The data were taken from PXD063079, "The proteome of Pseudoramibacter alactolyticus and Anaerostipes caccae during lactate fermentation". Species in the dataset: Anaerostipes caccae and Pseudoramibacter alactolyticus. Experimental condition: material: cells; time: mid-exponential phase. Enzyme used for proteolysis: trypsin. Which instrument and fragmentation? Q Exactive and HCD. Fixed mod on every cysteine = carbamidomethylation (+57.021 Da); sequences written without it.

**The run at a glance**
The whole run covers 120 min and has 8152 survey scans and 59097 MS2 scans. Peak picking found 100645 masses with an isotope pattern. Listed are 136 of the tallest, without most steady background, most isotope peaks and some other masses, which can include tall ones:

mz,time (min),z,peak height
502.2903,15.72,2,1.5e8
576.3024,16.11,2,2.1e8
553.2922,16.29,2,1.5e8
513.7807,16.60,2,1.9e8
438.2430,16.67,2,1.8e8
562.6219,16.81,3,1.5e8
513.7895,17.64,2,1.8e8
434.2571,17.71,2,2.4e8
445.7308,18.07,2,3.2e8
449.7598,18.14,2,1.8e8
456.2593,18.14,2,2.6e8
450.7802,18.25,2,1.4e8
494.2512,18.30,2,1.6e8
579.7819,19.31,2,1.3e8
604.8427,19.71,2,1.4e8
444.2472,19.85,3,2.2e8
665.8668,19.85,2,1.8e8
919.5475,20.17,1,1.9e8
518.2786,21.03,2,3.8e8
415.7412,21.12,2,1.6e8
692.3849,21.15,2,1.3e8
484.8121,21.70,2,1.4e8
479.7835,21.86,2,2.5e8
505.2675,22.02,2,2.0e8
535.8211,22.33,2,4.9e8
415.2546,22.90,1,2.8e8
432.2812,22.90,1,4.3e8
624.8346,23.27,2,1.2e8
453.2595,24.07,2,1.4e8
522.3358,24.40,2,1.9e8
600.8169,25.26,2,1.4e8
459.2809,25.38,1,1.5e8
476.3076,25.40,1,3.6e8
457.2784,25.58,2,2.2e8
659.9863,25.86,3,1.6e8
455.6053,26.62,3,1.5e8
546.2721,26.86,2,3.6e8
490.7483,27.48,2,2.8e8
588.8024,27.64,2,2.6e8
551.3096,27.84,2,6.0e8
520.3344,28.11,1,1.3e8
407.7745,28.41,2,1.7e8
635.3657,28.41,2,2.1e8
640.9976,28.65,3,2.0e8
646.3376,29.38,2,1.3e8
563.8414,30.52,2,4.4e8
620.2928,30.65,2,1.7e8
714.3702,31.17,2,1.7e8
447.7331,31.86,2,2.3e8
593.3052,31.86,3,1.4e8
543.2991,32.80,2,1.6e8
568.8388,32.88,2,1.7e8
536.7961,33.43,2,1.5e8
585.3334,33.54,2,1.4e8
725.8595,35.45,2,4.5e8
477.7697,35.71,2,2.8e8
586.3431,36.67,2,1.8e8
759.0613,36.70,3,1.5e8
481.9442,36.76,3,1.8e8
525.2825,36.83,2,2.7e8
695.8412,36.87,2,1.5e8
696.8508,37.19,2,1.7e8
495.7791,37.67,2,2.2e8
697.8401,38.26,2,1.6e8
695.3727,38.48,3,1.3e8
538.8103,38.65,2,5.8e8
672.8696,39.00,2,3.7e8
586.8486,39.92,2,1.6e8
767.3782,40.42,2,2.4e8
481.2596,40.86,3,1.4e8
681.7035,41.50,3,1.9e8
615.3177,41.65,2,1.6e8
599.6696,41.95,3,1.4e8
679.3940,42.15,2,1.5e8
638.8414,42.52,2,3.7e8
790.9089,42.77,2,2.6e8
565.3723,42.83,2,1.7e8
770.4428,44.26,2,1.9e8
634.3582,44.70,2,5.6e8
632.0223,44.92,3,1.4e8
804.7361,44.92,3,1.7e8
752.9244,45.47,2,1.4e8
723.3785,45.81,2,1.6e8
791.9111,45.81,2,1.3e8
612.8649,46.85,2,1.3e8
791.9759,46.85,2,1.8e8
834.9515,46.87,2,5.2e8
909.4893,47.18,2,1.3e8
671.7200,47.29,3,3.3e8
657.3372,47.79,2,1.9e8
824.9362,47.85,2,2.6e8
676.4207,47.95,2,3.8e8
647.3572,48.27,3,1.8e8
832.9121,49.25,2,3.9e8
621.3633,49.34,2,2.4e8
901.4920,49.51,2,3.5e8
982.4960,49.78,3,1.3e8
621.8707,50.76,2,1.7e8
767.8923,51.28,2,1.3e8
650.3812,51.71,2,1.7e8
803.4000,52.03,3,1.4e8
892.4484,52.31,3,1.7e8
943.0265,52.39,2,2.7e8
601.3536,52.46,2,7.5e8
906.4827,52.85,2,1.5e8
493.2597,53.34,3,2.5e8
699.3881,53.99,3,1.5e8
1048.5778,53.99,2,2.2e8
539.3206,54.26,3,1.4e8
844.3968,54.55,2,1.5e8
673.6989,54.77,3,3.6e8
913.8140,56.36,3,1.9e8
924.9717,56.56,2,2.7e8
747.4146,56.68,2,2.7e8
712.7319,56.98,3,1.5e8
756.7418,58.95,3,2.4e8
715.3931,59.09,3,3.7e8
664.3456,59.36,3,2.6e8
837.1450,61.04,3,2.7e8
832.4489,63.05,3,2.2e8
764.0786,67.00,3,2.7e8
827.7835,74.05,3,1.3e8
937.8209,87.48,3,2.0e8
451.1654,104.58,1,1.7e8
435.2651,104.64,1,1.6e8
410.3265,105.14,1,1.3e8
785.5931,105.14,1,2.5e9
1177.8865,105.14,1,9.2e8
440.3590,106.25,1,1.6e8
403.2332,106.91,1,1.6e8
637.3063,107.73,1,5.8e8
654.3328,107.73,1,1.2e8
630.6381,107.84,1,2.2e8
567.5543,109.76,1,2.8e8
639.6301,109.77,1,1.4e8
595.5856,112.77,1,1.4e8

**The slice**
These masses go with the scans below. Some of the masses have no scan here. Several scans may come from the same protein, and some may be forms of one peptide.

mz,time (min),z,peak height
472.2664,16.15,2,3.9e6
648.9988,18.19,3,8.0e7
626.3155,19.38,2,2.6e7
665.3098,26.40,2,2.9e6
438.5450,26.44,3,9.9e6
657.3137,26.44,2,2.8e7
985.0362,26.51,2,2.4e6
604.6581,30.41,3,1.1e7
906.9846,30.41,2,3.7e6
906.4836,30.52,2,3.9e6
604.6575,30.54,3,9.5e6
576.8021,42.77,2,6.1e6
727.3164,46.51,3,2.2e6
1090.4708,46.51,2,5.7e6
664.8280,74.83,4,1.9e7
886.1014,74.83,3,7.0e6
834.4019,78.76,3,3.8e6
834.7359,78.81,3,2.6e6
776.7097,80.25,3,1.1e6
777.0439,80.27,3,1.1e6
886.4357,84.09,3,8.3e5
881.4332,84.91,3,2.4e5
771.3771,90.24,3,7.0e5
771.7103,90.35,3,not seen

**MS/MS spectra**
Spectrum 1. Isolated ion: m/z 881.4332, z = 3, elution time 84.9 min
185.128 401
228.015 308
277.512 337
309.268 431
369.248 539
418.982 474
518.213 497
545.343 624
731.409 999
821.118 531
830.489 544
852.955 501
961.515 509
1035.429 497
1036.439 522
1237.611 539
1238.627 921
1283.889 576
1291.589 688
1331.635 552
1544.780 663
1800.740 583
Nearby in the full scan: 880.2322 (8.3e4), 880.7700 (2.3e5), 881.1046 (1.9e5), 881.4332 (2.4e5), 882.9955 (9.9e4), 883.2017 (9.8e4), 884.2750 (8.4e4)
Fragment assignments:
545.343  y(4)
731.409  y(6)
830.489  y(7)
961.515  y(8)
1237.611  y(10)
1035.429  b(9)
518.213  b(9)^2
369.248  int IAAL
1036.439  b(9) isotope
ID: EAKEEGFDEIAALFEMVADIEKR selected as M+2, probability 90%
Protein: Rubrerythrin (ANACAC_02855, B0MH93, Anaerostipes caccae)

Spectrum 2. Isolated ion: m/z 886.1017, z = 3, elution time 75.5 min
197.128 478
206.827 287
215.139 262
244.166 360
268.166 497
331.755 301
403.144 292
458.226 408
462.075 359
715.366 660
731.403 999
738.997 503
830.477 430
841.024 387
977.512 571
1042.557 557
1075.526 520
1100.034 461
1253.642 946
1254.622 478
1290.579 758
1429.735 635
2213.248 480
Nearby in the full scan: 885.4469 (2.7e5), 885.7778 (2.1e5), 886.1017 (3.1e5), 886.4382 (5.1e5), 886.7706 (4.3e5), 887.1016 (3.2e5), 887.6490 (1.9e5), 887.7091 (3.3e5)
Fragment assignments:
731.403  y(6)
830.477  y(7)
977.512  y(8)
1253.642  y(10)
1100.034  y(19)^2
458.226  b(4)
1290.579  b(12)
1042.557  y(9)-64
ID: EAKEEGFDEIAALFEM(+15.99)VADIEKR, probability 90%
Protein: Rubrerythrin (ANACAC_02855, B0MH93, Anaerostipes caccae)

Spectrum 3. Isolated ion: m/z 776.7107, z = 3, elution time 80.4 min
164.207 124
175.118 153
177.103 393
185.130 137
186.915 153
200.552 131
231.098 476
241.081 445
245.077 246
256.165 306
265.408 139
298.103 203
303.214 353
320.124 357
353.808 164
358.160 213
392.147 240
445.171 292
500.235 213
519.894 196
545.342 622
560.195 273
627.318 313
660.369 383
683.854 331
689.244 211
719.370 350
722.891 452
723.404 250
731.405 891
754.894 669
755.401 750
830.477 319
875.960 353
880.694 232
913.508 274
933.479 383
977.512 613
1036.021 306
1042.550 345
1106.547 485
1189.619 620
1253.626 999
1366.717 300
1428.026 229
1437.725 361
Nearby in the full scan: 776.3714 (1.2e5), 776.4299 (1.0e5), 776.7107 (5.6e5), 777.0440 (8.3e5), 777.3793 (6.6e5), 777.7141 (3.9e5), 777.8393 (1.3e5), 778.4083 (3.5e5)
Against scan 2, this peptide measures about 328.17 Da lighter. Recurring here: that scan's y(6), y(7), y(8) and y(10).
Fragment assignments:
175.118  y(1)
303.214  y(2)
545.342  y(4)
660.369  y(5)
731.405  y(6)
830.477  y(7)
977.512  y(8)
1106.547  y(9)
1253.626  y(10)
627.318  y(10)^2
1366.717  y(11)
683.854  y(11)^2
1437.725  y(12)
719.370  y(12)^2
754.894  y(13)^2
875.960  y(15)^2
933.479  y(16)^2
913.508  y(8)-64
1042.550  y(9)-64
1189.619  y(10)-64
722.891  y(13)-64^2
241.081  b(2)-18
298.103  b(3)-18
445.171  b(4)-18
560.195  b(5)-18
689.244  b(6)-18
231.098  a(2)
185.130  int IA
245.077  int DE
256.165  int IAA
320.124  int GFD
358.160  int DEI
392.147  int FDE
755.401  y(13)^2 isotope
ID: EEGFDEIAALFEM(+15.99)VADIEKR, probability 99%
Protein: Rubrerythrin (ANACAC_02855, B0MH93, Anaerostipes caccae)

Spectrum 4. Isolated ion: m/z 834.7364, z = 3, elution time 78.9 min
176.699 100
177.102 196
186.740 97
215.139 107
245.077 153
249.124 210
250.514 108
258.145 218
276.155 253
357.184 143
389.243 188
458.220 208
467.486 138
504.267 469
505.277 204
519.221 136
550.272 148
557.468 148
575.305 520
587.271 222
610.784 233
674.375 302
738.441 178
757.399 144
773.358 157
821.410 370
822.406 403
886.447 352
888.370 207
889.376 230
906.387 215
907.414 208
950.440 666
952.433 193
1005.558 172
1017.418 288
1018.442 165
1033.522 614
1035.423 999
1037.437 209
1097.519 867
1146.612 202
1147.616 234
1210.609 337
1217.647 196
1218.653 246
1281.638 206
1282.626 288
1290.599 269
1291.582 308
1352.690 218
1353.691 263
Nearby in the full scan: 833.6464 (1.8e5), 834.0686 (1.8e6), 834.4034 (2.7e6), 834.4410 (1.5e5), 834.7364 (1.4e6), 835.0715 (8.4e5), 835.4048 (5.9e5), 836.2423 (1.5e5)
Fragment assignments:
276.155  y(2)
389.243  y(3)
504.267  y(4)
575.305  y(5)
674.375  y(6)
821.410  y(7)
950.440  y(8)
1097.519  y(9)
1210.609  y(10)
1281.638  y(11)
1352.690  y(12)
458.220  b(4)
587.271  b(5)
906.387  b(8)
1035.423  b(9)
1290.599  b(12)
258.145  y(2)-18
1033.522  y(9)-64
1146.612  y(10)-64
1217.647  y(11)-64
773.358  b(7)-18
888.370  b(8)-18
1017.418  b(9)-18
245.077  int DE
889.376  b(8)-18 isotope
1147.616  y(10)-64 isotope
1218.653  y(11)-64 isotope
1353.691  y(12) isotope
ID: EAKEEGFDEIAALFEM(+15.99)VADIEK selected as M+2, probability 99%
Protein: Rubrerythrin (ANACAC_02855, B0MH93, Anaerostipes caccae)

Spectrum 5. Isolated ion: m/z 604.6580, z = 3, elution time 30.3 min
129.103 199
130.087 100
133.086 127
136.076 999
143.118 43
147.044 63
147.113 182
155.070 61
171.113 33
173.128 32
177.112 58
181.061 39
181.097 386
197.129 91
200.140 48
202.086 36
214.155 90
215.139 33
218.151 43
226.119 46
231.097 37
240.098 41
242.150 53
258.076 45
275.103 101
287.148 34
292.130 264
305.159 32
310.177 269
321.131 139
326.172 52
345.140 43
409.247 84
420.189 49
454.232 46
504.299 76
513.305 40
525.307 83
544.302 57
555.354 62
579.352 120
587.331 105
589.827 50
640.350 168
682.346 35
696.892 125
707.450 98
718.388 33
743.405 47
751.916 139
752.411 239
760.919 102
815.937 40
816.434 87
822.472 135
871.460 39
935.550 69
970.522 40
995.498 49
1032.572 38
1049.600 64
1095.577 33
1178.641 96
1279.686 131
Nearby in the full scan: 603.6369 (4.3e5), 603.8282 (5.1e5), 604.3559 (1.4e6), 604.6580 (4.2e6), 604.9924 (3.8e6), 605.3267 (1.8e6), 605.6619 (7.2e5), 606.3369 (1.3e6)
Fragment assignments:
147.113  y(1)
310.177  y(2)
409.247  y(3)
579.352  y(5)
707.450  y(6)
822.472  y(7)
935.550  y(8)
1049.600  y(9)
525.307  y(9)^2
1178.641  y(10)
589.827  y(10)^2
1279.686  y(11)
640.350  y(11)^2
696.892  y(12)^2
760.919  y(13)^2
292.130  b(2)
420.189  b(3)
129.103  y(1)-18
130.087  y(1)-17
1032.572  y(9)-17
751.916  y(13)-18^2
752.411  y(13)-17^2
815.937  y(14)-18^2
816.434  y(14)-17^2
275.103  b(2)-17
143.118  int GI-28
171.113  int GI
197.129  int LT-18
214.155  int QL-28
215.139  int LT
231.097  int TE
242.150  int QL
345.140  int TEN
136.076  Y immonium
ID: YQQLTENIDKGIVYK, probability 99%
Protein: Rubrerythrin (ANACAC_02855, B0MH93, Anaerostipes caccae)

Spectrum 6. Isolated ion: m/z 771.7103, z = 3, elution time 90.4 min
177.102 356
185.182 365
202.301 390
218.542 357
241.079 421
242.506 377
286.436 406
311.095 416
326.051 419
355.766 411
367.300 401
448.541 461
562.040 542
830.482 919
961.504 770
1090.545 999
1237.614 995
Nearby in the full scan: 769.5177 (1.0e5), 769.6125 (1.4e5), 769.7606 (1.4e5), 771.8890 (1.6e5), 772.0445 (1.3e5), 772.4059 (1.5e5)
Fragment assignments:
830.482  y(7)
961.504  y(8)
1090.545  y(9)
1237.614  y(10)
241.079  b(2)-18
ID: EEGFDEIAALFEMVADIEKR selected as M+1, probability 60%
Protein: Rubrerythrin (ANACAC_02855, B0MH93, Anaerostipes caccae), if the peptide is right

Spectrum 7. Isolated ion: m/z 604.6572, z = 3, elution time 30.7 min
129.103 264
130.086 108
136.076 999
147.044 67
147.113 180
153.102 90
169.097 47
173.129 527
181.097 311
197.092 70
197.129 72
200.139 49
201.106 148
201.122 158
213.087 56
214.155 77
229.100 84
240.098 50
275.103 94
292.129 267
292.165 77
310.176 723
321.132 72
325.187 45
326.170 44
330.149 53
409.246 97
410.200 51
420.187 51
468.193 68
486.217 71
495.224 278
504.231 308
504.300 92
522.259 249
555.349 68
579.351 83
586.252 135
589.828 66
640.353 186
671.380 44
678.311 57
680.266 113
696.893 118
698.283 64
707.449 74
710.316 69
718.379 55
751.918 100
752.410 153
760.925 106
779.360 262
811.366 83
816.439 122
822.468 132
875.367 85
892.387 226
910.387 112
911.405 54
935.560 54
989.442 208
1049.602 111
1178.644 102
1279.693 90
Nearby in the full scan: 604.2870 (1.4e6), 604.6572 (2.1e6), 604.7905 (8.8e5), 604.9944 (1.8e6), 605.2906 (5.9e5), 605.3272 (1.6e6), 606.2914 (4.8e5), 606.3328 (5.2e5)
The same precursor as scan 5 and at about the same time. Shared peaks include that scan's y(8), y(9), y(10), y(10)^2, y(11), y(11)^2, y(12)^2 and y(13)^2.
Fragment assignments:
147.113  y(1)
310.176  y(2)
409.246  y(3)
579.351  y(5)
707.449  y(6)
822.468  y(7)
935.560  y(8)
1049.602  y(9)
1178.644  y(10)
589.828  y(10)^2
1279.693  y(11)
640.353  y(11)^2
696.893  y(12)^2
760.925  y(13)^2
292.129  b(2)
420.187  b(3)
129.103  y(1)-18
130.086  y(1)-17
292.165  y(2)-18
751.918  y(13)-18^2
752.410  y(13)-17^2
816.439  y(14)-17^2
275.103  b(2)-17
136.076  Y immonium
ID: YQQLTENIDKGIVYK, probability 99%
Protein: Rubrerythrin (ANACAC_02855, B0MH93, Anaerostipes caccae)

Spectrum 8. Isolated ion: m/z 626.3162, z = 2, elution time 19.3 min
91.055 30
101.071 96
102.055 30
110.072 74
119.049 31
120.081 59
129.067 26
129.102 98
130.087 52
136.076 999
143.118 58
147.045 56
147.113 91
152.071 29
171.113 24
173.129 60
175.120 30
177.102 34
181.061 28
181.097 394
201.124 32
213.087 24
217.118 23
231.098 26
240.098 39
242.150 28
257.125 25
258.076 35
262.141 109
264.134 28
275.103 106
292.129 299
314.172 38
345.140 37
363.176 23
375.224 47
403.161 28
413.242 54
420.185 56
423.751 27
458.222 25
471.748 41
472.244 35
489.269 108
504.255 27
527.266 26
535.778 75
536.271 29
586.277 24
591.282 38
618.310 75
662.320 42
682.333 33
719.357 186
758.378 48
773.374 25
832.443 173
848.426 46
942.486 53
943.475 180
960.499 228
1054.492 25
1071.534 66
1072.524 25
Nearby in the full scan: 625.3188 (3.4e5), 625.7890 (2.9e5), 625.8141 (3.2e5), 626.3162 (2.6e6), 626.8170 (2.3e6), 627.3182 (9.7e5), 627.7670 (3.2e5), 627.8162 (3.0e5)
Compared with scan 7, this peptide measures about 560.33 Da lighter. Recurring here: scan 7's b(2), b(3) and y(1). Moved by the same mass: scan 7's y(7) to 262.141 (y(2) here), y(8) to 375.224 (y(3) here), y(9) to 489.269 (y(4) here), y(10) to 618.310 (y(5) here), y(11) to 719.357 (y(6) here).
Fragment assignments:
147.113  y(1)
262.141  y(2)
375.224  y(3)
489.269  y(4)
618.310  y(5)
719.357  y(6)
832.443  y(7)
960.499  y(8)
292.129  b(2)
420.185  b(3)
129.102  y(1)-18
130.087  y(1)-17
472.244  y(4)-17
942.486  y(8)-18
943.475  y(8)-17
471.748  y(8)-18^2
1071.534  y(9)-17
535.778  y(9)-18^2
536.271  y(9)-17^2
275.103  b(2)-17
403.161  b(3)-17
264.134  a(2)
213.087  int TE-18
231.098  int TE
242.150  int QL
257.125  int QQ
345.140  int TEN
458.222  int LTEN
101.071  Q immonium
102.055  E immonium
136.076  Y immonium
ID: YQQLTENIDK, probability 99%
Protein: Rubrerythrin (ANACAC_02855, B0MH93, Anaerostipes caccae)

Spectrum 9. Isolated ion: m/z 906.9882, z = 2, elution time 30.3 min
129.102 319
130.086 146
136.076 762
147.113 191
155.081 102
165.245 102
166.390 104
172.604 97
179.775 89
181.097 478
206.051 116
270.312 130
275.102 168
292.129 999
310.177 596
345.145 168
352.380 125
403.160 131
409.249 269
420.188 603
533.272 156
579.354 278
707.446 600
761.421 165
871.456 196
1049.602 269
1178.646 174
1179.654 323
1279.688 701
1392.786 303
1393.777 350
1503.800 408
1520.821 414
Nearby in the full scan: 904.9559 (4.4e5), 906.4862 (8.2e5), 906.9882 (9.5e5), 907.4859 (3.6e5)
Fragment assignments:
147.113  y(1)
310.177  y(2)
409.249  y(3)
579.354  y(5)
707.446  y(6)
1049.602  y(9)
1178.646  y(10)
1279.688  y(11)
1392.786  y(12)
1520.821  y(13)
292.129  b(2)
420.188  b(3)
533.272  b(4)
129.102  y(1)-18
130.086  y(1)-17
1503.800  y(13)-17
275.102  b(2)-17
403.160  b(3)-17
136.076  Y immonium
1179.654  y(10) isotope
1393.777  y(12) isotope
ID: YQQLTENIDKGIVYK selected as M+1, probability 99%
Protein: Rubrerythrin (ANACAC_02855, B0MH93, Anaerostipes caccae)

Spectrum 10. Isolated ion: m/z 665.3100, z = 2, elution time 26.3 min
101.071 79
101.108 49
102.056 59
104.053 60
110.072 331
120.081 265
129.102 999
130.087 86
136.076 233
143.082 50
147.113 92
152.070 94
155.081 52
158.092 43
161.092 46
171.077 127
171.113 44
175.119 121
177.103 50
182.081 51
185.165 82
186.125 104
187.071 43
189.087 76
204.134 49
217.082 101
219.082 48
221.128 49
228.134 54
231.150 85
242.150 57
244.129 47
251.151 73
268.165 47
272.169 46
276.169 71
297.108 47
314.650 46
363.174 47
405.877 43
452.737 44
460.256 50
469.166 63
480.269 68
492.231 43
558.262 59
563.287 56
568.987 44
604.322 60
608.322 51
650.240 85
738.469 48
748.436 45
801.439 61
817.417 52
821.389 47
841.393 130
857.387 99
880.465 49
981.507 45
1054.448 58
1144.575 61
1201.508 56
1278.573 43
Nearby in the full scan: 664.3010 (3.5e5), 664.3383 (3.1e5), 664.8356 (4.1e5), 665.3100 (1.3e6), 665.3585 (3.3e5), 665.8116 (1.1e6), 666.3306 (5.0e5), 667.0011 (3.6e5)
Fragment assignments:
182.081  y(1)
297.108  y(2)
1054.448  y(8)
1201.508  y(9)
276.169  b(2)
452.737  b(7)^2
101.108  a(1)
101.071  Q immonium
102.056  E immonium
110.072  H immonium
120.081  F immonium
136.076  Y immonium
ID: KFFQIH(+15.99)SEDY, probability 25%
Protein: Rubrerythrin (ANACAC_02855, B0MH93, Anaerostipes caccae), if the peptide is right

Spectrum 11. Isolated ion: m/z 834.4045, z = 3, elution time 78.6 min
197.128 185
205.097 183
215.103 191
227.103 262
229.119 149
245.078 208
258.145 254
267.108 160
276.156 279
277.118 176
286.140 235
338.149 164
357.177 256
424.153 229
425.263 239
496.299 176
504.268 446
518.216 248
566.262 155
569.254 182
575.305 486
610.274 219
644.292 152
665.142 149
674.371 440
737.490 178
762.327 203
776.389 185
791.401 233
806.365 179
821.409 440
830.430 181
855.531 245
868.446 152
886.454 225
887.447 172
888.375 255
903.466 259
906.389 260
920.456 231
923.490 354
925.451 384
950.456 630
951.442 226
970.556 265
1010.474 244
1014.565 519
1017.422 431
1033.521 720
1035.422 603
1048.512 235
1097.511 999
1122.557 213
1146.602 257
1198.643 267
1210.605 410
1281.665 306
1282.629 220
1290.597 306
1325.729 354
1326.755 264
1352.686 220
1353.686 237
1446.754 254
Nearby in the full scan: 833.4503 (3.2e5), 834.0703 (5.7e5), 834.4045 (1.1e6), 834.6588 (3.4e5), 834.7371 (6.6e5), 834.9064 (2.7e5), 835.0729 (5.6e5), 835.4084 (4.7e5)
Fragment assignments:
276.156  y(2)
504.268  y(4)
575.305  y(5)
674.371  y(6)
821.409  y(7)
950.456  y(8)
1097.511  y(9)
1210.605  y(10)
1281.665  y(11)
1352.686  y(12)
644.292  b(6)
906.389  b(8)
1035.422  b(9)
518.216  b(9)^2
610.274  b(11)^2
1290.597  b(12)
258.145  y(2)-18
886.454  y(8)-64
1033.521  y(9)-64
1146.602  y(10)-64
920.456  y(16)-17^2
569.254  b(5)-18
888.375  b(8)-18
1017.422  b(9)-18
205.097  int GF
229.119  int DI
245.078  int DE
277.118  int FE
286.140  int VAD
424.153  int FEM(+15.99)
1353.686  y(12) isotope
ID: EAKEEGFDEIAALFEM(+15.99)VADIEK selected as M+1, probability 99%
Protein: Rubrerythrin (ANACAC_02855, B0MH93, Anaerostipes caccae)

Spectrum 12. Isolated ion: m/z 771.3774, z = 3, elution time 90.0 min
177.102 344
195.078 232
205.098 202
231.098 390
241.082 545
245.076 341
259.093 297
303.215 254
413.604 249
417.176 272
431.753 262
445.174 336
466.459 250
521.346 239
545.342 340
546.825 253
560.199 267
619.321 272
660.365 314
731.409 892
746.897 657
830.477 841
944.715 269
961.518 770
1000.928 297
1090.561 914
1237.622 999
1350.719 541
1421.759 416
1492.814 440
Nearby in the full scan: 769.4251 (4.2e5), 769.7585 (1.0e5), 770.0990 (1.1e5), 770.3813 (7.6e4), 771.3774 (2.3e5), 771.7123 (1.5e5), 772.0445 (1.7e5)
Against scan 3, this peptide measures about 16.00 Da lighter. Recurring here: scan 3's y(2), y(4), y(5), y(6) and y(7). Moved by the same mass, divided by the ion's charge: scan 3's y(8) to 961.518, y(9) to 1090.561, y(10) to 1237.622, y(10)^2 to 619.321, y(11) to 1350.719.
Fragment assignments:
303.215  y(2)
545.342  y(4)
660.365  y(5)
731.409  y(6)
830.477  y(7)
961.518  y(8)
1090.561  y(9)
1237.622  y(10)
619.321  y(10)^2
1350.719  y(11)
1421.759  y(12)
746.897  y(13)^2
259.093  b(2)
241.082  b(2)-18
445.174  b(4)-18
560.199  b(5)-18
231.098  a(2)
177.102  int GF-28
205.098  int GF
245.076  int DE
ID: EEGFDEIAALFEMVADIEKR, probability 99%
Protein: Rubrerythrin (ANACAC_02855, B0MH93, Anaerostipes caccae)

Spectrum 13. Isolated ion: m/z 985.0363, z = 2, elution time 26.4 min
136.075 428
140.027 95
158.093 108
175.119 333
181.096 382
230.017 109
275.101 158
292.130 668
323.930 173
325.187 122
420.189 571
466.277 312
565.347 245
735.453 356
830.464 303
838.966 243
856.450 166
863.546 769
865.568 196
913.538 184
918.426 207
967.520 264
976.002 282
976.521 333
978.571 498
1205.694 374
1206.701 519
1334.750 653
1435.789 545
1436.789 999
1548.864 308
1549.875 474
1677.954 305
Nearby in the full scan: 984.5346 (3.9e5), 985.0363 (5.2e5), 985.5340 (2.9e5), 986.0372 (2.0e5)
Fragment assignments:
175.119  y(1)
466.277  y(3)
565.347  y(4)
735.453  y(6)
863.546  y(7)
978.571  y(8)
1205.694  y(10)
1334.750  y(11)
1435.789  y(12)
1548.864  y(13)
838.966  y(14)^2
292.130  b(2)
420.189  b(3)
158.093  y(1)-17
830.464  y(14)-17^2
275.101  b(2)-17
976.002  precursor-17^2
136.075  Y immonium
1206.701  y(10) isotope
1436.789  y(12) isotope
1549.875  y(13) isotope
ID: YQQLTENIDKGIVYKR selected as M+1, probability 99%
Protein: Rubrerythrin (ANACAC_02855, B0MH93, Anaerostipes caccae)

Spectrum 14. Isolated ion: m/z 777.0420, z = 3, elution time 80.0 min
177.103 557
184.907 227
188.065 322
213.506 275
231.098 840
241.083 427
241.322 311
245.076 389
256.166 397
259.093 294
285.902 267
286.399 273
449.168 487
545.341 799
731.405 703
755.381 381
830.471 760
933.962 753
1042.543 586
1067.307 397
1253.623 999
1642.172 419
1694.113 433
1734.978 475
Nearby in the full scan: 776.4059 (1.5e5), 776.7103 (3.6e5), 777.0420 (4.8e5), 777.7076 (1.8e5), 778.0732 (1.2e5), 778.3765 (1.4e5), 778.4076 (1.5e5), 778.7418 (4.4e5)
Fragment assignments:
545.341  y(4)
731.405  y(6)
830.471  y(7)
1253.623  y(10)
259.093  b(2)
241.083  b(2)-18
231.098  a(2)
245.076  int DE
256.166  int IAA
449.168  int EGFD
ID: EEGFDEIAALFEM(+15.99)VADIEKR selected as M+1, probability 90%
Protein: Rubrerythrin (ANACAC_02855, B0MH93, Anaerostipes caccae)

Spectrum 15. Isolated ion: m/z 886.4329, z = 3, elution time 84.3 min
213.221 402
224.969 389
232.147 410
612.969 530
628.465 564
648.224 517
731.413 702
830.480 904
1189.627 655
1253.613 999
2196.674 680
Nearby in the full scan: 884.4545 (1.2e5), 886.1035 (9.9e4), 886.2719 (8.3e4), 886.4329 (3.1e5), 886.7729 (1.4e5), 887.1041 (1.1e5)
Fragment assignments:
731.413  y(6)
830.480  y(7)
1253.613  y(10)
1189.627  y(10)-64
ID: EAKEEGFDEIAALFEM(+15.99)VADIEKR selected as M+1, probability 60%
Protein: Rubrerythrin (ANACAC_02855, B0MH93, Anaerostipes caccae), if the peptide is right

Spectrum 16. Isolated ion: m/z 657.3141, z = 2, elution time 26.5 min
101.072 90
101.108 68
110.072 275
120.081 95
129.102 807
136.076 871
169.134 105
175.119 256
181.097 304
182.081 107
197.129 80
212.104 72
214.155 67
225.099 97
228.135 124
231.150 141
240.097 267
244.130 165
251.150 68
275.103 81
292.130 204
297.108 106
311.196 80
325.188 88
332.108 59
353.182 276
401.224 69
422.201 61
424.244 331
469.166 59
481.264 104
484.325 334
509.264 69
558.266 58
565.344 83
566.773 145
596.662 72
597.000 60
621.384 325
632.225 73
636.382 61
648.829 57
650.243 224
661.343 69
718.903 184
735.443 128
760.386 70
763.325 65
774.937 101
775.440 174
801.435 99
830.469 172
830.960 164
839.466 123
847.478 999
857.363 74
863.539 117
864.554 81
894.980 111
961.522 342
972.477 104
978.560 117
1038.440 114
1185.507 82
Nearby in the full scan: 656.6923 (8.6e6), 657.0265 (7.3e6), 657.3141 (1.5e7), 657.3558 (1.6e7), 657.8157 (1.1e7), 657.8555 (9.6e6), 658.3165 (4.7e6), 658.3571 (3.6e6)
Fragment assignments:
182.081  y(1)
297.108  y(2)
650.243  y(5)
763.325  y(6)
1038.440  y(8)
1185.507  y(9)
801.435  b(6)
401.224  b(6)^2
509.264  b(8)^2
566.773  b(9)^2
632.225  y(5)-18
558.266  b(9)-17^2
101.108  a(1)
332.108  int SED
469.166  int HSED
101.072  Q immonium
110.072  H immonium
120.081  F immonium
136.076  Y immonium
ID: KFFQIHSEDY, probability 99%
Protein: Rubrerythrin (ANACAC_02855, B0MH93, Anaerostipes caccae)

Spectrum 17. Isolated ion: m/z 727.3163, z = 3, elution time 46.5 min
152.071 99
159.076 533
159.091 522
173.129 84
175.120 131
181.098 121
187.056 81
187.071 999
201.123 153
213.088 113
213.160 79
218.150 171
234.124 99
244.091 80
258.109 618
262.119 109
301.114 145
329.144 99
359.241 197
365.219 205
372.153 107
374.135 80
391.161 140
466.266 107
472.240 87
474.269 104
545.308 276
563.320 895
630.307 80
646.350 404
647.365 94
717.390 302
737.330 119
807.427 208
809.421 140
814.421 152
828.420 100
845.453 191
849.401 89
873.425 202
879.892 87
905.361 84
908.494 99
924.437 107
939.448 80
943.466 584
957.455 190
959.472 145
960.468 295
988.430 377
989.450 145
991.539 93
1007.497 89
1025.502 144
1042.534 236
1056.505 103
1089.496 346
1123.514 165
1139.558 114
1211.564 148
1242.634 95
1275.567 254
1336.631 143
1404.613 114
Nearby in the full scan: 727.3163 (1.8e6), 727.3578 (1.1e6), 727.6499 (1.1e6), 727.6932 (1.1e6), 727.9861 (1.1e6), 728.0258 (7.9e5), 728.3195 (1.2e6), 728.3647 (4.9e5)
Fragment assignments:
218.150  y(2)
365.219  y(3)
466.266  y(4)
563.320  y(5)
873.425  y(7)
988.430  y(8)
1089.496  y(9)
1275.567  y(10)
1404.613  y(11)
187.071  b(2)
258.109  b(3)
329.144  b(4)
905.361  b(9)
201.123  y(2)-17
545.308  y(5)-18
809.421  y(7)-64
159.076  a(2)
234.124  int NF-28
244.091  int EN
262.119  int NF
301.114  int GEN
372.153  int AGEN
391.161  int ENF
159.091  W immonium
ID: DAAAGENFEWTDM(+15.99)YPTFAK, probability 99%
Protein: Rubrerythrin (ANACAC_02855, B0MH93, Anaerostipes caccae)

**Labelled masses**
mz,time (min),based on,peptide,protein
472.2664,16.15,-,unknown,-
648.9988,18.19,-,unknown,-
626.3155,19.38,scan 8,YQQLTENIDK,Rubrerythrin (B0MH93)
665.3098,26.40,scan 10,KFFQIH(+15.99)SEDY (only a guess),"Rubrerythrin (B0MH93), if the peptide is right"
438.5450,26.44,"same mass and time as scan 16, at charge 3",KFFQIHSEDY,Rubrerythrin (B0MH93)
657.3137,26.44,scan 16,KFFQIHSEDY,Rubrerythrin (B0MH93)
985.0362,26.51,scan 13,YQQLTENIDKGIVYKR selected as M+1,Rubrerythrin (B0MH93)
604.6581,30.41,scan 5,YQQLTENIDKGIVYK,Rubrerythrin (B0MH93)
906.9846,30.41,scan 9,YQQLTENIDKGIVYK selected as M+1,Rubrerythrin (B0MH93)
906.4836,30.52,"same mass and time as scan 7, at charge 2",YQQLTENIDKGIVYK,Rubrerythrin (B0MH93)
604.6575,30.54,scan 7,YQQLTENIDKGIVYK,Rubrerythrin (B0MH93)
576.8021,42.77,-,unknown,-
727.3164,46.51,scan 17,DAAAGENFEWTDM(+15.99)YPTFAK,Rubrerythrin (B0MH93)
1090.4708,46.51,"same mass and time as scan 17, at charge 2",DAAAGENFEWTDM(+15.99)YPTFAK,Rubrerythrin (B0MH93)
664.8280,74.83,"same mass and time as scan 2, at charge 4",EAKEEGFDEIAALFEM(+15.99)VADIEKR,Rubrerythrin (B0MH93)
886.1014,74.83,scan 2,EAKEEGFDEIAALFEM(+15.99)VADIEKR,Rubrerythrin (B0MH93)
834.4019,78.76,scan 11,EAKEEGFDEIAALFEM(+15.99)VADIEK selected as M+1,Rubrerythrin (B0MH93)
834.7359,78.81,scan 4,EAKEEGFDEIAALFEM(+15.99)VADIEK selected as M+2,Rubrerythrin (B0MH93)
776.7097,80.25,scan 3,EEGFDEIAALFEM(+15.99)VADIEKR,Rubrerythrin (B0MH93)
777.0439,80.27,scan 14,EEGFDEIAALFEM(+15.99)VADIEKR selected as M+1,Rubrerythrin (B0MH93)
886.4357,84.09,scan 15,EAKEEGFDEIAALFEM(+15.99)VADIEKR selected as M+1 (uncertain),"Rubrerythrin (B0MH93), if the peptide is right"
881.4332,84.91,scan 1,EAKEEGFDEIAALFEMVADIEKR selected as M+2,Rubrerythrin (B0MH93)
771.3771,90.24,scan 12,EEGFDEIAALFEMVADIEKR,Rubrerythrin (B0MH93)
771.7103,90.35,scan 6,EEGFDEIAALFEMVADIEKR selected as M+1 (uncertain),"Rubrerythrin (B0MH93), if the peptide is right"

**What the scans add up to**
- Scans 1, 2, 3, 4, 5, 7, 8, 9, 11, 12, 13, 14, 16 and 17: 8 peptides of Rubrerythrin (ANACAC_02855, B0MH93, Anaerostipes caccae). These scans cover residues 77-118, 123-138 and 170-179 of its 179 residues. Scans 6, 10 and 15 may belong here too.